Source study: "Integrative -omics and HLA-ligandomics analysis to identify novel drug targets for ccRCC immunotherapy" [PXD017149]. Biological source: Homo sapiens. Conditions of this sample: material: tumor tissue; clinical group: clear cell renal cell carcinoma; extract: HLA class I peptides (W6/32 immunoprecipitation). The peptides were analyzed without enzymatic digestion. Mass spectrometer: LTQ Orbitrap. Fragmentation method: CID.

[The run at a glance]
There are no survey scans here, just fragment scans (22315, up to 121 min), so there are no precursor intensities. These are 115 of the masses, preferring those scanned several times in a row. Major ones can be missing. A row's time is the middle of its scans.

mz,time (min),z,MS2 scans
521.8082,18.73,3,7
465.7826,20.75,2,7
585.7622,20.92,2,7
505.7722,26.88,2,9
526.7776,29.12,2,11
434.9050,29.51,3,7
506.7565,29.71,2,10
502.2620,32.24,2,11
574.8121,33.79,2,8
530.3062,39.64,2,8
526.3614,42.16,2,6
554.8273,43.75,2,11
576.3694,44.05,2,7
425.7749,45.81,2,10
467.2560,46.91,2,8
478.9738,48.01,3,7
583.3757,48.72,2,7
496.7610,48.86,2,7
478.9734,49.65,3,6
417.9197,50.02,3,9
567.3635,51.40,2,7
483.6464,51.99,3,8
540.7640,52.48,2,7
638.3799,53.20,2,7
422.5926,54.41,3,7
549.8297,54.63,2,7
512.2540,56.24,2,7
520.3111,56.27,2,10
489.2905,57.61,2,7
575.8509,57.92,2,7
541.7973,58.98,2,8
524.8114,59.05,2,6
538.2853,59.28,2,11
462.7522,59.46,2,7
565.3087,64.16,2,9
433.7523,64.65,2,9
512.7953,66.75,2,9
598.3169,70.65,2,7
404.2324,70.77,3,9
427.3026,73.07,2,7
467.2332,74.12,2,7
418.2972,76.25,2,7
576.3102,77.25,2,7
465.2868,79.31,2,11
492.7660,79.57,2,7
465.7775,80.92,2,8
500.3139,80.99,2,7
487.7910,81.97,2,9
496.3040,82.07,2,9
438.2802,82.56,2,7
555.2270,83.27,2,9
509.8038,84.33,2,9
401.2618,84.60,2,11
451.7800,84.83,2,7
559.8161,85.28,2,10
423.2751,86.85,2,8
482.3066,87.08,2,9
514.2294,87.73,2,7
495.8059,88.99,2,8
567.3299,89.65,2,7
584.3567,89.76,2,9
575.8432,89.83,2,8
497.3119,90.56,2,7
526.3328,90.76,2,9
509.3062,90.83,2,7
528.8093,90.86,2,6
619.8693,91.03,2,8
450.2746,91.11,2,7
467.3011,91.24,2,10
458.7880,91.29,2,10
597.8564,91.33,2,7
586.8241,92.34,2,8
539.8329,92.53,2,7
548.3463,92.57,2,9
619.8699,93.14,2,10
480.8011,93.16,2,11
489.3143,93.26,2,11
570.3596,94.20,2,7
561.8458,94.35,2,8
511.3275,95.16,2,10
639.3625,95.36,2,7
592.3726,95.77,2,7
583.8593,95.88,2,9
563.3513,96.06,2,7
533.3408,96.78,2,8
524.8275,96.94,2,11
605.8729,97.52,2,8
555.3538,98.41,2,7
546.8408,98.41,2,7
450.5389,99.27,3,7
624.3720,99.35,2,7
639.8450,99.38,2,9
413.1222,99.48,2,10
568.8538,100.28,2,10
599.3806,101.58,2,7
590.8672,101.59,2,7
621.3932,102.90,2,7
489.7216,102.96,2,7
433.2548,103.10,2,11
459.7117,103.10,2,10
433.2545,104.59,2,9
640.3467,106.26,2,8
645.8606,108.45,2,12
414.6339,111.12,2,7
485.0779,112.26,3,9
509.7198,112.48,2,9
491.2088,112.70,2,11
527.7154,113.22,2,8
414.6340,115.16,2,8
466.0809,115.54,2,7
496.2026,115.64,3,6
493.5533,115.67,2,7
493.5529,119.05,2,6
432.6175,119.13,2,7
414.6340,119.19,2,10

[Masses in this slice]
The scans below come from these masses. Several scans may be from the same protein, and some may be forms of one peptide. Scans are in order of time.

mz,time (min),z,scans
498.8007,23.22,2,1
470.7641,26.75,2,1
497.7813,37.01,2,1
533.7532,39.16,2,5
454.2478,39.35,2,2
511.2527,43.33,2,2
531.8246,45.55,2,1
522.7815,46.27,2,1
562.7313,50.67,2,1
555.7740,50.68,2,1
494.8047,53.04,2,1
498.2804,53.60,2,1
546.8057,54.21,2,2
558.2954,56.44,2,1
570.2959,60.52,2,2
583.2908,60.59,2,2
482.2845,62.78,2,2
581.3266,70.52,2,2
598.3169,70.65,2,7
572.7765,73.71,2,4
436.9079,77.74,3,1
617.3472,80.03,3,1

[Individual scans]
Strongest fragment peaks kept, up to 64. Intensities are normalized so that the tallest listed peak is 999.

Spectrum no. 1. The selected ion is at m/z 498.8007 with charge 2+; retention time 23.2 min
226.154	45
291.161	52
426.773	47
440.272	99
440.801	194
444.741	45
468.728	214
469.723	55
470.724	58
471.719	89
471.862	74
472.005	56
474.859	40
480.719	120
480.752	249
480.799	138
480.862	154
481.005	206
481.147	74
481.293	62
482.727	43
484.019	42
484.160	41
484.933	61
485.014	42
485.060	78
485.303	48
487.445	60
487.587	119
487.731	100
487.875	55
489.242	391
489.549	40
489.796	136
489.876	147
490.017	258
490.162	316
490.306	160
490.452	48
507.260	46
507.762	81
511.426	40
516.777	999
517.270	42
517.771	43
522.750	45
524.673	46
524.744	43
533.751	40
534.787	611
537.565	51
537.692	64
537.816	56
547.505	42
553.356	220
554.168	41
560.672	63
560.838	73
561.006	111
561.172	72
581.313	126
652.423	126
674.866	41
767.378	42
Peaks accounted for:
ion	m/z
y3 +HKR	440.272
y4 +I	553.356
y5 +V	652.423
y7^2 +SL	426.773
precursor-H2O^2	489.796
Putative peptide: GSSLVIHKR
Estimated confidence: 90%
Next best: none
Protein: Zinc finger protein 331 (ZNF331, Q9NQX6)

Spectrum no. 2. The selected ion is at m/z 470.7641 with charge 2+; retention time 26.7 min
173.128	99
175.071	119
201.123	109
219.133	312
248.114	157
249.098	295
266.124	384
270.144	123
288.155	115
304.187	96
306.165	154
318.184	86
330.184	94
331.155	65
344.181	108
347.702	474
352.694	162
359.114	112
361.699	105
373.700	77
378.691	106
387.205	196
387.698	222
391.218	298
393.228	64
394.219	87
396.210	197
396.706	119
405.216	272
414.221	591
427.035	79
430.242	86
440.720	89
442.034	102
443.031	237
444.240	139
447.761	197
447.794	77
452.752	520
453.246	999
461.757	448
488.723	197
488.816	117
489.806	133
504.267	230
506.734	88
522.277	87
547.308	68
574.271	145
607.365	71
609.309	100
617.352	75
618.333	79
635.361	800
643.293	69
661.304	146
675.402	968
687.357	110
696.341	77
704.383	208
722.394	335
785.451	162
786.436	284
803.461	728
Peaks accounted for:
ion	m/z
y2 +SL	219.133
y3 +S	306.165
y5 +QI	547.308
y6 +K	675.402
y7 +Q	803.461
b2 +HQ	266.124
b3 +K	394.219
b4 +Q	522.277
b5 +I	635.361
b5^2	318.184
b6 +S	722.394
b6^2	361.699
b7^2 +S	405.216
y2-H2O	201.123
y3-H2O	288.155
y7-H2O	785.451
y7-NH3	786.436
y7-H2O^2	393.228
b2-H2O	248.114
b2-NH3	249.098
b4-H2O	504.267
b5-H2O	617.352
b5-NH3	618.333
b6-H2O	704.383
b6-H2O^2	352.694
b7-H2O^2	396.210
b7-NH3^2	396.706
a5	607.365
precursor-H2O^2	461.757
int SS	175.071
Putative peptide: HQKQISSL
Estimated confidence: 99%
Next best: none
Protein: Kinesin-1 heavy chain (KIF5B, P33176)

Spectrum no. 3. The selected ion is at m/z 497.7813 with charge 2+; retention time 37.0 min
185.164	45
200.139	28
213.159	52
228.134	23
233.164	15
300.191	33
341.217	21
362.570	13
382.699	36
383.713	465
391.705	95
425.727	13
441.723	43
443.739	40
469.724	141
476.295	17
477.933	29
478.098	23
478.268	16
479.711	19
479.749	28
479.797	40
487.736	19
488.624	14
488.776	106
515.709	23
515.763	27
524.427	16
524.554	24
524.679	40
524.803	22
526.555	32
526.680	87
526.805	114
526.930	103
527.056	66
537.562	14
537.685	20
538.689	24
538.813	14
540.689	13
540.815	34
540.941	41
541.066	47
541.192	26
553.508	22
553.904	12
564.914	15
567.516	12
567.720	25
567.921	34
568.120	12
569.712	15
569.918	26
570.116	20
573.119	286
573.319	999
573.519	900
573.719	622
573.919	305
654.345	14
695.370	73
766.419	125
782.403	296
Peaks accounted for: -
Putative peptide: unidentified

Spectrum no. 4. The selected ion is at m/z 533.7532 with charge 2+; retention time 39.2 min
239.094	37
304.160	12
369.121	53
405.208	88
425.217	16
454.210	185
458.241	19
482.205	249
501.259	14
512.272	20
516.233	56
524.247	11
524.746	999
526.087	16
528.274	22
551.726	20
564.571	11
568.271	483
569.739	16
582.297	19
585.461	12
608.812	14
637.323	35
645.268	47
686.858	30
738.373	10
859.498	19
Peaks accounted for:
ion	m/z
y2 +ER	304.160
y3 +T	405.208
y4 +Y	568.271
y6 +GI	738.373
b4-NH3	369.121
b5-NH3	482.205
b6-NH3	645.268
precursor-H2O^2	524.746
Putative peptide: QPCGIYTER
Estimated confidence: 99%
Next best: none
Protein: Insulin-like growth factor-binding protein 3 (IGFBP3, P17936)

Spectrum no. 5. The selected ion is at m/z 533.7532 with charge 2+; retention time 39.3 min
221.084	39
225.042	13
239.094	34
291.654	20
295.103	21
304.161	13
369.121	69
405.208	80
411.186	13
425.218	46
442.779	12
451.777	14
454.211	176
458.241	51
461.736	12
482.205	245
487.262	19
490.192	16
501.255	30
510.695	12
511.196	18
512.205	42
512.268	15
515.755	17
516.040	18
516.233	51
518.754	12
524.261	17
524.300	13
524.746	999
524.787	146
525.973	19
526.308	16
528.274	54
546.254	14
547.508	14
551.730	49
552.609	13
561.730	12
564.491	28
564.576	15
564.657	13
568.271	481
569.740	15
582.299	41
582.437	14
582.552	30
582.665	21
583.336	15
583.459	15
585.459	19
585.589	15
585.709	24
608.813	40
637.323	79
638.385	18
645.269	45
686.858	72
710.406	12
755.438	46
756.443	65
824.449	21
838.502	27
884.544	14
The same precursor as scan 4 and at about the same time. Recurring here: that scan's y2, y3 and y4.
Peaks accounted for:
ion	m/z
y2 +ER	304.161
y3 +T	405.208
y4 +Y	568.271
b4-NH3	369.121
b5-NH3	482.205
b6-NH3	645.269
precursor-H2O^2	524.746
Putative peptide: QPCGIYTER
Estimated confidence: 85%
Next best: none
Protein: Insulin-like growth factor-binding protein 3 (IGFBP3, P17936)

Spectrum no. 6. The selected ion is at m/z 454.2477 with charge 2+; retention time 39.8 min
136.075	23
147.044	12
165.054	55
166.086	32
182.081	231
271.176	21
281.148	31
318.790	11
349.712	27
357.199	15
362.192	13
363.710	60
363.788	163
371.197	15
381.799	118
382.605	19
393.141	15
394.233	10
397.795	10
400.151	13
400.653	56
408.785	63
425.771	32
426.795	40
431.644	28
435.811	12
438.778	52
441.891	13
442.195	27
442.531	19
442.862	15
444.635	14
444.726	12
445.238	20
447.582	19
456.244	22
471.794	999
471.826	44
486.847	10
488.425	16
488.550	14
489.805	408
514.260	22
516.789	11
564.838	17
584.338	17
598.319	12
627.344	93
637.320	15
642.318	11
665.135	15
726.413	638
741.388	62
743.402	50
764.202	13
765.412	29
Peaks accounted for:
ion	m/z
y1 +Y	182.081
y2 +V	281.148
y3 +L	394.233
y6 +GGE	637.320
y7 +K	765.412
b3 +AAK	271.176
b6 +GGE	514.260
b7 +L	627.344
b8 +V	726.413
b8^2	363.710
precursor-H2O^2	445.238
imm Y	136.075
Putative peptide: AAKGGELVY
Estimated confidence: 99%
Next best: none
Protein: Plectin (PLEC, Q15149)

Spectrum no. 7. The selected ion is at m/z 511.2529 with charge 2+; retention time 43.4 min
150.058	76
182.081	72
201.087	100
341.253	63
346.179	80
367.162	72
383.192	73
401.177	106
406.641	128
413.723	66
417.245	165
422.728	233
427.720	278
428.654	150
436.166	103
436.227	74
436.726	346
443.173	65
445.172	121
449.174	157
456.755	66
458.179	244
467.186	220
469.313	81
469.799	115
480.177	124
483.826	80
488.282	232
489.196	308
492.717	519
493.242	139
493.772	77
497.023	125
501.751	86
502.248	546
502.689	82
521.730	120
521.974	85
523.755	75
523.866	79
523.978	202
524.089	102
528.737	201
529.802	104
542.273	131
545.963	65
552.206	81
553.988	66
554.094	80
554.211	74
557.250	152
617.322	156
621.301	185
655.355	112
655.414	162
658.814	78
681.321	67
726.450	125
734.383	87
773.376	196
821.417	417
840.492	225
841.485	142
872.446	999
Peaks accounted for:
ion	m/z
y1 +M	150.058
y5	621.301
y6 +I	734.383
y7 +S	821.417
b2 +AE	201.087
b7	773.376
b8 +V	872.446
b8^2	436.726
b4-H2O	383.192
b8-H2O^2	427.720
precursor-H2O^2	502.248
Putative peptide: AESIDRTVM
Estimated confidence: 99%
Next best: none
Protein: Amino acid transporter heavy chain SLC3A1 (SLC3A1, Q07837)

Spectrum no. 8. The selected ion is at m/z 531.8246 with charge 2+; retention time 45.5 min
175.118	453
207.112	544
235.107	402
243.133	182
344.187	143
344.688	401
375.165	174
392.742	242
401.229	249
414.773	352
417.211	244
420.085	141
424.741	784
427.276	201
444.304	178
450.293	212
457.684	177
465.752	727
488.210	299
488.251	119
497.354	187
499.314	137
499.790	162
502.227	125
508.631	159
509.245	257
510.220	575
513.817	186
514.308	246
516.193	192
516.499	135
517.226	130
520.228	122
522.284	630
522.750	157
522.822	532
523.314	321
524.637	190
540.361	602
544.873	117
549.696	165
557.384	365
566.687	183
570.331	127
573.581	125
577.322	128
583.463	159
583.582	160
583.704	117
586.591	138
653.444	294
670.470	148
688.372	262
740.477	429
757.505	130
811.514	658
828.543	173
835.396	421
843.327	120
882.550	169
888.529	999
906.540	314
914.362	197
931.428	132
Peaks accounted for:
ion	m/z
y1 +R	175.118
y3 +IR	444.304
y4 +I	557.384
y5 +I	670.470
y6 +S	757.505
y7 +A	828.543
y7^2	414.773
y8^2 +A	450.293
b2 +YA	235.107
b8	888.529
y3-NH3	427.276
y4-NH3	540.361
y5-NH3	653.444
y6-NH3	740.477
y7-NH3	811.514
y8-NH3	882.550
b4-H2O	375.165
b5-H2O	488.251
a2	207.112
precursor-H2O^2	522.822
precursor-NH3^2	523.314
Putative peptide: YAASIIIRR
Estimated confidence: 99%
Next best: none
Protein: Adenosine kinase (ADK, P55263)

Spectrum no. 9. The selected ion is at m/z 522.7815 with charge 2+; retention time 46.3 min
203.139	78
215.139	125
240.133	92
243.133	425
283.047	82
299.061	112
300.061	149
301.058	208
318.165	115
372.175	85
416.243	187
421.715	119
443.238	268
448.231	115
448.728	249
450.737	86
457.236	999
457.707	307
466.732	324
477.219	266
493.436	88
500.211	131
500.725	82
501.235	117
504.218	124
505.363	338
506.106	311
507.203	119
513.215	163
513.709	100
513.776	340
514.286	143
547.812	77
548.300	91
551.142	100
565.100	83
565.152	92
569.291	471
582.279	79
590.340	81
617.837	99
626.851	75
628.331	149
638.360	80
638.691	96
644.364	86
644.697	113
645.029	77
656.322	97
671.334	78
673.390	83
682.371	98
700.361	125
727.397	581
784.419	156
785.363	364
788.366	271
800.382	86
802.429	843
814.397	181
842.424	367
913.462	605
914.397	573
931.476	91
Peaks accounted for:
ion	m/z
y2 +AL	203.139
y3 +D	318.165
y7	673.390
y8 +E	802.429
y9 +E	931.476
b2 +IE	243.133
b3 +E	372.175
b6 +KGA	628.331
b7 +V	727.397
b8 +D	842.424
b8^2	421.715
b9 +A	913.462
b9^2	457.236
y8-H2O	784.419
b9-H2O^2	448.231
a2	215.139
precursor-H2O^2	513.776
Putative peptide: IEEKGAVDAL
Estimated confidence: 98%
Next best: none
Protein: ATP-dependent RNA helicase DDX50 (DDX50, Q9BQ39)
Looks chimeric with: KEPDVSEEL [z=2] - y4 477.219, b5 569.291, b6 656.322, b7 785.363, y7 788.366

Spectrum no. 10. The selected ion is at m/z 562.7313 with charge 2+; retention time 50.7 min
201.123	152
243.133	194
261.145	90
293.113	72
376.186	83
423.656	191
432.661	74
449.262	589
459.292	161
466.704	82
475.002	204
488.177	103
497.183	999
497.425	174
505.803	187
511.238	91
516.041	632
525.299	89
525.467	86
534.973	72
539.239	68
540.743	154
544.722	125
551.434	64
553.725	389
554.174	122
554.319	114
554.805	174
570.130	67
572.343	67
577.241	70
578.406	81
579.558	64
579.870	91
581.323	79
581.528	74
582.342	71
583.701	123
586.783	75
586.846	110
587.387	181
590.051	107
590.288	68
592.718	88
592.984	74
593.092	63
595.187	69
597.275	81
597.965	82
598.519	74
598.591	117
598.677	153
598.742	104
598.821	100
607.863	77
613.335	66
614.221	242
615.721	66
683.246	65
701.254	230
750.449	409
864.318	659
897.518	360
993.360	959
Peaks accounted for:
ion	m/z
y2 +EL	261.145
y4 +SY	511.238
b5	614.221
b6 +S	701.254
b7 +Y	864.318
b7^2	432.661
b8 +E	993.360
b8^2	497.183
y2-H2O	243.133
b6-H2O	683.246
b7-H2O^2	423.656
b8-H2O^2	488.177
precursor-H2O^2	553.725
Putative peptide: HESMESYEL
Estimated confidence: 98%
Next best: none
Protein: Matrix Gla protein (MGP, P08493)
Looks chimeric with: DIFYKAIQK [z=2] - b3 376.186, y4 459.292, y5 587.387, y6 750.449, y7 897.518

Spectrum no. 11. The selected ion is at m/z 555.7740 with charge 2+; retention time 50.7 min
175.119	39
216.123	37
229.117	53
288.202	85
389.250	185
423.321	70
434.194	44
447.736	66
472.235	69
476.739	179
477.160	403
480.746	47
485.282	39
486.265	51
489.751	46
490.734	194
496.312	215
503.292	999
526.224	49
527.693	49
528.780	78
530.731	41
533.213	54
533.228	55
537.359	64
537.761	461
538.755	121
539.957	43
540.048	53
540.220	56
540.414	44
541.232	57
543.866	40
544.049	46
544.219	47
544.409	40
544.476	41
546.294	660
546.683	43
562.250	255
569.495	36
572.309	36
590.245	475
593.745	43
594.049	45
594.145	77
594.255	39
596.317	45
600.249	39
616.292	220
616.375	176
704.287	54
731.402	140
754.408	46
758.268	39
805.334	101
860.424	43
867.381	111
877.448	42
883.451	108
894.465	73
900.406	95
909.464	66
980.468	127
Peaks accounted for:
ion	m/z
y1 +R	175.119
y2 +L	288.202
y3 +T	389.250
y4 +N	503.292
y5 +I	616.375
y6 +D	731.402
y7 +Y	894.465
y7^2	447.736
y4-H2O	485.282
y4-NH3	486.265
b4-H2O	477.160
b5-H2O	590.245
b6-H2O	704.287
b7-H2O	805.334
Putative peptide: ESYDINTLR
Estimated confidence: 99%
Next best: none
Protein: Amino acid transporter heavy chain SLC3A1 (SLC3A1, Q07837)
Looks chimeric with: VEESGEHVIL [z=2] - b2 229.117, y7 754.408, b8 867.381, y8 883.451, b9 980.468

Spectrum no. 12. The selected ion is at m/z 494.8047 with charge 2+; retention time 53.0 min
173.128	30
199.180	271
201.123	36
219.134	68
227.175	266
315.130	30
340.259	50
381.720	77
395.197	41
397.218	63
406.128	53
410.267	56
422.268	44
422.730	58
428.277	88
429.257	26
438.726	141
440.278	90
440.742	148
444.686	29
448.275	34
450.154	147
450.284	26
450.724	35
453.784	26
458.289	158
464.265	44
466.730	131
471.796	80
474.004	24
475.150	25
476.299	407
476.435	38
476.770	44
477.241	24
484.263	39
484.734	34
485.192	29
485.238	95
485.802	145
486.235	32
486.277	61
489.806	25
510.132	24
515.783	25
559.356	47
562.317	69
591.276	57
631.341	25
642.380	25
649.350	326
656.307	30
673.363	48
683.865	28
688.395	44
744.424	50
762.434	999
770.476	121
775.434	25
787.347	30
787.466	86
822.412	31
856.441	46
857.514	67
Peaks accounted for:
ion	m/z
y2 +SL	219.134
y4 +TK	448.275
y5 +N	562.317
y6 +S	649.350
y7 +I	762.434
y7^2	381.720
b2 +LI	227.175
b3 +I	340.259
b6 +SNT	642.380
b7 +K	770.476
b8 +S	857.514
b8^2	429.257
y2-H2O	201.123
y6-H2O	631.341
y7-H2O	744.424
a2	199.180
precursor-H2O^2	485.802
Putative peptide: LIISNTKSL
Estimated confidence: 99%
Next best: none
Protein: Nesprin-2 (SYNE2, Q8WXH0)

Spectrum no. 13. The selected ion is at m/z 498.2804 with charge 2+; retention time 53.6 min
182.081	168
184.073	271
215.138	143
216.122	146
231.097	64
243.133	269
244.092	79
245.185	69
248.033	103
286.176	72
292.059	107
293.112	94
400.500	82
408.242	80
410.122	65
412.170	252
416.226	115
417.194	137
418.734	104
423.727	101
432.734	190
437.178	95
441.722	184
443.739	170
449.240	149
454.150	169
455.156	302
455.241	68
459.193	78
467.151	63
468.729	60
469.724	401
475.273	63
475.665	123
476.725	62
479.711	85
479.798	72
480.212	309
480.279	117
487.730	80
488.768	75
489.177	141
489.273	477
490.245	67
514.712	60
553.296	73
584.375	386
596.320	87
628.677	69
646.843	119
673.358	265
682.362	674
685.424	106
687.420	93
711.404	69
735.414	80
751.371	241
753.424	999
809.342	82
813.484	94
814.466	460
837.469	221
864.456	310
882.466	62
Peaks accounted for:
ion	m/z
y2 +LL	245.185
y8	753.424
y9 +E	882.466
b2 +IE	243.133
b8	751.371
b9 +L	864.456
b9^2	432.734
y8-H2O	735.414
b9-H2O^2	423.727
a2	215.138
precursor-H2O^2	489.273
Putative peptide: IESGVHGALL
Estimated confidence: 80%
Next best: LEQHKDLL, probability 10%
Protein: Liprin-alpha-1 (PPFIA1, Q13136), if the peptide is right

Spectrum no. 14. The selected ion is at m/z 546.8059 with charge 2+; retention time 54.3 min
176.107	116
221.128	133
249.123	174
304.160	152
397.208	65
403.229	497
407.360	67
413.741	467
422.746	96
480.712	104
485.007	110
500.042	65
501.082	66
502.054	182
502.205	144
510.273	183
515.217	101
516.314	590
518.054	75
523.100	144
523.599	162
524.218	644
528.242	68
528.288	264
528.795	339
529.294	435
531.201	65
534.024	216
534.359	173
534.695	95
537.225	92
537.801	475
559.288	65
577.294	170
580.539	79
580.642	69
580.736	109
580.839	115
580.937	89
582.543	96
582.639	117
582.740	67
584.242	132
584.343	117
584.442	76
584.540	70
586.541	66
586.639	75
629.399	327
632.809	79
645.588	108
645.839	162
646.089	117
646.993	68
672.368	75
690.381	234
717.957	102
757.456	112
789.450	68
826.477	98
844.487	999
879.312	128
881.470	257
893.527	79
Peaks accounted for:
ion	m/z
y2 +ER	304.160
y3 +V	403.229
y4 +I	516.314
y5 +L	629.399
y6 +Q	757.456
y7 +S	844.487
y7^2	422.746
b2 +FT	249.123
b5 +SQL	577.294
b6 +I	690.381
b7 +V	789.450
y7-H2O	826.477
y7-H2O^2	413.741
b5-H2O	559.288
b6-H2O	672.368
a2	221.128
precursor-H2O^2	537.801
Putative peptide: FTSQLIVER
Estimated confidence: 99%
Next best: none
Protein: Synaptobrevin homolog YKT6 (YKT6, O15498)

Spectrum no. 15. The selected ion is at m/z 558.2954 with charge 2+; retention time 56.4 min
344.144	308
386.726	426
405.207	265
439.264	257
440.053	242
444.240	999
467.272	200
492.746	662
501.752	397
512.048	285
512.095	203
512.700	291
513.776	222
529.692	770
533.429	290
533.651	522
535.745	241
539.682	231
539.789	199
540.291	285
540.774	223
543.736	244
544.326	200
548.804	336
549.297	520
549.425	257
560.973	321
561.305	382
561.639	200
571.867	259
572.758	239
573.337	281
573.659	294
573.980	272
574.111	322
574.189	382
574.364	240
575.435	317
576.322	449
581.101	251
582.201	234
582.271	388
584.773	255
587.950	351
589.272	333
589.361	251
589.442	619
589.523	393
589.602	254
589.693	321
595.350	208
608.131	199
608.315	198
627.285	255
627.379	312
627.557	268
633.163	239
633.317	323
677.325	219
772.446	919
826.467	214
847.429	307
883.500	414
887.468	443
Peaks accounted for:
ion	m/z
y4	439.264
y5 +H	576.322
y7 +PV	772.446
y7^2	386.726
y8 +D	887.468
y8^2	444.240
b3 +VED	344.144
b6 +PVH	677.325
b8 +GI	847.429
b9^2 +H	492.746
Putative peptide: VEDPVHGIHL
Estimated confidence: 99%
Next best: none
Protein: Protein PRRC1 (PRRC1, Q96M27)

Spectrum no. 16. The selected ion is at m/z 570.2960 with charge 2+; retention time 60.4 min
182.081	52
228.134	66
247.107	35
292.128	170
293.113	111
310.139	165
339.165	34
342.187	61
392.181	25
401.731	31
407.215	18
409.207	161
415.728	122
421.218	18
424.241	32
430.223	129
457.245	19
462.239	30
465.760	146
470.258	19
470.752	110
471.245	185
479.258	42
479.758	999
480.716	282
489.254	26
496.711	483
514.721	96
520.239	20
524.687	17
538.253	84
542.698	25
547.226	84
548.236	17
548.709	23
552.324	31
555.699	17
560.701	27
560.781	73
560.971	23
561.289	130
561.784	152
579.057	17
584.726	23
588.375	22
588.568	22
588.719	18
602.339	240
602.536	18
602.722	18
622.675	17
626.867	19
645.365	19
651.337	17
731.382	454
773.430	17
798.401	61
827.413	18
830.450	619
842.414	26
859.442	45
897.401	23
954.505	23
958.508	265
Peaks accounted for:
ion	m/z
y1 +Y	182.081
y2 +Q	310.139
y3 +V	409.207
y4 +E	538.253
y5 +L	651.337
y6 +F	798.401
y7 +R	954.505
b3 +GQR	342.187
b4 +F	489.254
b5 +L	602.339
b6 +E	731.382
b7 +V	830.450
b7^2	415.728
b8 +Q	958.508
b8^2	479.758
y2-H2O	292.128
y2-NH3	293.113
y3-NH3	392.181
y4-H2O	520.239
b4-H2O	471.245
b7-NH3^2	407.215
b8-H2O^2	470.752
precursor-H2O^2	561.289
precursor-NH3^2	561.784
int VQ	228.134
int LEVQ	470.258
Putative peptide: GQRFLEVQY
Estimated confidence: 99%
Next best: none
Protein: Plectin (PLEC, Q15149)

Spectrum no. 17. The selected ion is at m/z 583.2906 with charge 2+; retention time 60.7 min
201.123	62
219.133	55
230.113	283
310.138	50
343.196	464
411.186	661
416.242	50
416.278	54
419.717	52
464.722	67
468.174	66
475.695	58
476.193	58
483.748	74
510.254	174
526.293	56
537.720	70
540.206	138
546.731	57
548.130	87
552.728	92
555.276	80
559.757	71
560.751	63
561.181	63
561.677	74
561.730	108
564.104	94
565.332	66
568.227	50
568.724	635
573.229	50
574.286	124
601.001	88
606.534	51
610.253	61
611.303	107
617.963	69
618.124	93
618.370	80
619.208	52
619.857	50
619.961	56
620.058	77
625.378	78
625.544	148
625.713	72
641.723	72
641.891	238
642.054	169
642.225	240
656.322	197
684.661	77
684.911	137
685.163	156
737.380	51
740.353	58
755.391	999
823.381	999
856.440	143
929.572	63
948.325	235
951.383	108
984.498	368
Peaks accounted for:
ion	m/z
y2 +QY	310.138
y3 +T	411.186
y4 +V	510.254
y5 +T	611.303
y7 +PD	823.381
b2 +TQ	230.113
b3 +I	343.196
b5 +PD	555.276
b6 +T	656.322
b7 +V	755.391
b8 +T	856.440
b9 +Q	984.498
b7-H2O	737.380
precursor-H2O^2	574.286
int TV	201.123
Putative peptide: TQIPDTVTQY
Estimated confidence: 99%
Next best: none
Protein: Amino acid transporter heavy chain SLC3A1 (SLC3A1, Q07837)

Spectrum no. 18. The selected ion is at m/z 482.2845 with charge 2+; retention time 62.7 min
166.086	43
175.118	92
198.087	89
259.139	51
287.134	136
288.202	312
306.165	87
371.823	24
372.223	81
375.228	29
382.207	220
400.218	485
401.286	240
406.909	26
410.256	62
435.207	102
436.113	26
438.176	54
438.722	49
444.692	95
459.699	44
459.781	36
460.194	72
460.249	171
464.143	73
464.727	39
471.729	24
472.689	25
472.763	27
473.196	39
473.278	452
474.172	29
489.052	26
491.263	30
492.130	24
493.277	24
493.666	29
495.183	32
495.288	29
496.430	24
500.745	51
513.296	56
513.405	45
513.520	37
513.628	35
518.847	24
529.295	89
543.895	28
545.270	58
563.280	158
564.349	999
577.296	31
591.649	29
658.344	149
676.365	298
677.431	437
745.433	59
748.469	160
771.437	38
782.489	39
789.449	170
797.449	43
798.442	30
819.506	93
Peaks accounted for:
ion	m/z
y1 +R	175.118
y2 +L	288.202
y3 +L	401.286
y4 +Y	564.349
y5 +L	677.431
y6 +A	748.469
y7 +A	819.506
y7^2	410.256
b4	287.134
b5 +L	400.218
b6 +Y	563.280
b7 +L	676.365
b8 +L	789.449
b3-H2O	198.087
b5-H2O	382.207
b6-H2O	545.270
b8-H2O	771.437
a4	259.139
a5	372.223
precursor-H2O^2	473.278
Putative peptide: GSAALYLLR
Estimated confidence: 99%
Next best: none
Protein: NADH dehydrogenase [ubiquinone] 1 alpha subcomplex subunit 4-like 2 (NDUFA4L2, Q9NRX3)

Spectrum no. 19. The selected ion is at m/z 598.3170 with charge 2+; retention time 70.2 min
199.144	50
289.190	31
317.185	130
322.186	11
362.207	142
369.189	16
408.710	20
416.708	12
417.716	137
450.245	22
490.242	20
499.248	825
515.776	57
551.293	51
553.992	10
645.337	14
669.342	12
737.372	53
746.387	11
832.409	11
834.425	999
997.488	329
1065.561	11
Peaks accounted for:
ion	m/z
y2 +RF	322.186
y3 +Q	450.245
y4 +T	551.293
y5 +W	737.372
y5^2	369.189
y6 +P	834.425
y6^2	417.716
y7 +Y	997.488
y7^2	499.248
b2 +VV	199.144
b3 +Y	362.207
b5 +PW	645.337
b6 +T	746.387
b8^2 +QR	515.776
y6-H2O^2	408.710
y7-H2O^2	490.242
int PWTQR	669.342
Putative peptide: VVYPWTQRF
Estimated confidence: 99%
Next best: none
Protein: Hemoglobin subunit beta (HBB, P68871) (or a close relative)

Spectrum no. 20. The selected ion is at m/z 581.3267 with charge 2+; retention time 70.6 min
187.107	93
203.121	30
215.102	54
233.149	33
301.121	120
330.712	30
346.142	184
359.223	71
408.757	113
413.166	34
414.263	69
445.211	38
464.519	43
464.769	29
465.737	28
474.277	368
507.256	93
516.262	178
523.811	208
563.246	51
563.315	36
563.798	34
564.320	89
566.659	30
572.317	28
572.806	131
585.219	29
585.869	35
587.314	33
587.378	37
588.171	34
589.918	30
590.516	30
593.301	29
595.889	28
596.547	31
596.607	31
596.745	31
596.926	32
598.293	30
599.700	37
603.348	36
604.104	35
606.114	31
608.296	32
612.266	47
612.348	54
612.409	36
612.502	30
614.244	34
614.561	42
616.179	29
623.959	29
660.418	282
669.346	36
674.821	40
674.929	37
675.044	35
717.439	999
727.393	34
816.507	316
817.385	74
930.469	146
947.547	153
Peaks accounted for:
ion	m/z
y5	660.418
y5^2	330.712
y6 +G	717.439
y6^2	359.223
y7 +V	816.507
y7^2	408.757
y8 +M	947.547
y8^2	474.277
y9^2 +V	523.811
b2 +DV	215.102
b3 +M	346.142
b4 +V	445.211
a2	187.107
precursor-H2O^2	572.317
precursor-NH3^2	572.806
Putative peptide: DVMVGPFKLR
Estimated confidence: 99%
Next best: none
Protein: PALM2-AKAP2 fusion protein (PALM2AKAP2, Q9Y2D5)

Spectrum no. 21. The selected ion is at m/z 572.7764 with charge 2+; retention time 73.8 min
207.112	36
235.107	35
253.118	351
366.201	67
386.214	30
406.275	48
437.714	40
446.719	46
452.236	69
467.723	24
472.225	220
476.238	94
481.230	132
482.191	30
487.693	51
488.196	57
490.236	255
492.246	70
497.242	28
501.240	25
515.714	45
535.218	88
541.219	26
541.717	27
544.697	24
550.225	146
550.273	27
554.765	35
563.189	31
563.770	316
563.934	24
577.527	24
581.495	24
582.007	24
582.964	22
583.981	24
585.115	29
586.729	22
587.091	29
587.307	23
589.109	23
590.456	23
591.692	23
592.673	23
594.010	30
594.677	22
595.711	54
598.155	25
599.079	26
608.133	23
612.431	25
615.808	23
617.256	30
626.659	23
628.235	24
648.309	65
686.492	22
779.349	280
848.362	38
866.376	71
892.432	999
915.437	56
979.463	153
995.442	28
Peaks accounted for:
ion	m/z
y2 +SF	253.118
y3 +L	366.201
y4 +M	497.242
y7 +RDF	915.437
b3 +TQR	386.214
b4 +D	501.240
b5 +F	648.309
b6 +M	779.349
b7 +L	892.432
b7^2	446.719
b8 +S	979.463
b8^2	490.236
y2-H2O	235.107
b7-H2O^2	437.714
b8-H2O^2	481.230
precursor-H2O^2	563.770
Putative peptide: TQRDFMLSF
Estimated confidence: 99%
Next best: none
Protein: SWI/SNF-related matrix-associated actin-dependent regulator of chromatin subfamily D member 2 (SMARCD2, Q92925)

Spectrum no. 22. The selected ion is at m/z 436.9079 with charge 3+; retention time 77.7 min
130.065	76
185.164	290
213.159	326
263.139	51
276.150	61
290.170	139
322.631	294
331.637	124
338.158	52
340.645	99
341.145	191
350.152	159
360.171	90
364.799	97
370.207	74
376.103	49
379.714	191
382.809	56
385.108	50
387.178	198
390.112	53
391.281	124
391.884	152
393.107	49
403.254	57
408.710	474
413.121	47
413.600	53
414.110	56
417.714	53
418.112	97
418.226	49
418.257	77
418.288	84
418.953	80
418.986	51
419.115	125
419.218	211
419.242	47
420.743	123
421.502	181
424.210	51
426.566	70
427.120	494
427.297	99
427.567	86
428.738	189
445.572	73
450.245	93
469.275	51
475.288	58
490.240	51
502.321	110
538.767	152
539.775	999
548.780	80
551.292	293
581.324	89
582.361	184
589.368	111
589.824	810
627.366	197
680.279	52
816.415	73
Relative to scan 19, this peptide measures about 113.08 Da heavier. Shared peaks include scan 19's y3, y4 and y6^2. Shifted by that mass: scan 19's b3 to 475.288 (b4 here).
Peaks accounted for:
ion	m/z
y3 +QRF	450.245
y4 +T	551.292
y4^2	276.150
y6^2 +PW	417.714
y8^2 +VY	548.780
b2 +LV	213.159
b4 +VY	475.288
y6-H2O	816.415
y6-H2O^2	408.710
y7-H2O^2	490.240
y8-H2O^2	539.775
a2	185.164
Putative peptide: LVVYPWTQRF
Estimated confidence: 90%
Next best: none
Protein: Hemoglobin subunit beta (HBB, P68871) (or a close relative)

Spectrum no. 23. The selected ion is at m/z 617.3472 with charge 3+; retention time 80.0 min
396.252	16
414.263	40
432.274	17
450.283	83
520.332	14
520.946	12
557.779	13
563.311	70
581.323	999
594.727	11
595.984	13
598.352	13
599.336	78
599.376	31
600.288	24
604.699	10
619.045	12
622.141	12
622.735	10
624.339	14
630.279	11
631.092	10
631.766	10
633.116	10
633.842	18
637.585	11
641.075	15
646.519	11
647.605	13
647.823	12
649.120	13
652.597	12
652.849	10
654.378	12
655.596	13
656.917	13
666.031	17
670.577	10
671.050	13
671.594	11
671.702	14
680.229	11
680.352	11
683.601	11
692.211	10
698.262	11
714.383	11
Peaks accounted for: -
Putative peptide: not identified

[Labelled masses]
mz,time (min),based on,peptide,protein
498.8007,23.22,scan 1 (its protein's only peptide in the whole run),GSSLVIHKR,ZNF331 (rests on one peptide)
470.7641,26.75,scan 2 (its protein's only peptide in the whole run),HQKQISSL,KIF5B (rests on one peptide)
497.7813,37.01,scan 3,unlabelled,-
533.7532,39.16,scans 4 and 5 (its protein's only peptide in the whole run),QPCGIYTER,IGFBP3 (rests on one peptide)
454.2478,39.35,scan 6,AAKGGELVY,PLEC
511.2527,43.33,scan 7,AESIDRTVM,SLC3A1
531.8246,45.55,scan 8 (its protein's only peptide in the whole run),YAASIIIRR,ADK (rests on one peptide)
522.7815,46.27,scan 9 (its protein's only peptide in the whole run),IEEKGAVDAL,DDX50 (rests on one peptide)
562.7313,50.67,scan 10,HESMESYEL,MGP
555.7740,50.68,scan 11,ESYDINTLR,SLC3A1
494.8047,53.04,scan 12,LIISNTKSL,SYNE2
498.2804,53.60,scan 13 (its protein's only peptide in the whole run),IESGVHGALL (uncertain),"PPFIA1, if the peptide is right (rests on one peptide)"
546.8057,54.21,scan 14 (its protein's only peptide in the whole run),FTSQLIVER,YKT6 (rests on one peptide)
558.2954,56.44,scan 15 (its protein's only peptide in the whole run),VEDPVHGIHL,PRRC1 (rests on one peptide)
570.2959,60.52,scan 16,GQRFLEVQY,PLEC
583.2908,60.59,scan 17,TQIPDTVTQY,SLC3A1
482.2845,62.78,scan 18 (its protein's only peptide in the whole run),GSAALYLLR,NDUFA4L2 (rests on one peptide)
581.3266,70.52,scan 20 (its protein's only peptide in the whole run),DVMVGPFKLR,PALM2AKAP2 (rests on one peptide)
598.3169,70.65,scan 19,VVYPWTQRF,HBB (or a close relative)
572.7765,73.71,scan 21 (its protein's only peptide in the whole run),TQRDFMLSF,SMARCD2 (rests on one peptide)
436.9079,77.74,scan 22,LVVYPWTQRF,HBB (or a close relative)
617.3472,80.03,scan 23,unlabelled,-

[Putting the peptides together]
- Scans 6 and 16: 2 peptides of Plectin (PLEC, Q15149). These scans cover residues 3025-3033 and 4521-4529 of its 4684 residues.
- Scans 7, 11 and 17: 3 peptides of Amino acid transporter heavy chain SLC3A1 (SLC3A1, Q07837). These scans cover residues 334-343, 387-395 and 496-504 of its 685 residues.
- Scans 19 and 22: 2 peptides of Hemoglobin subunit beta (HBB, P68871). These scans cover residues 33-42 of its 147 residues. Each could also come from a close relative.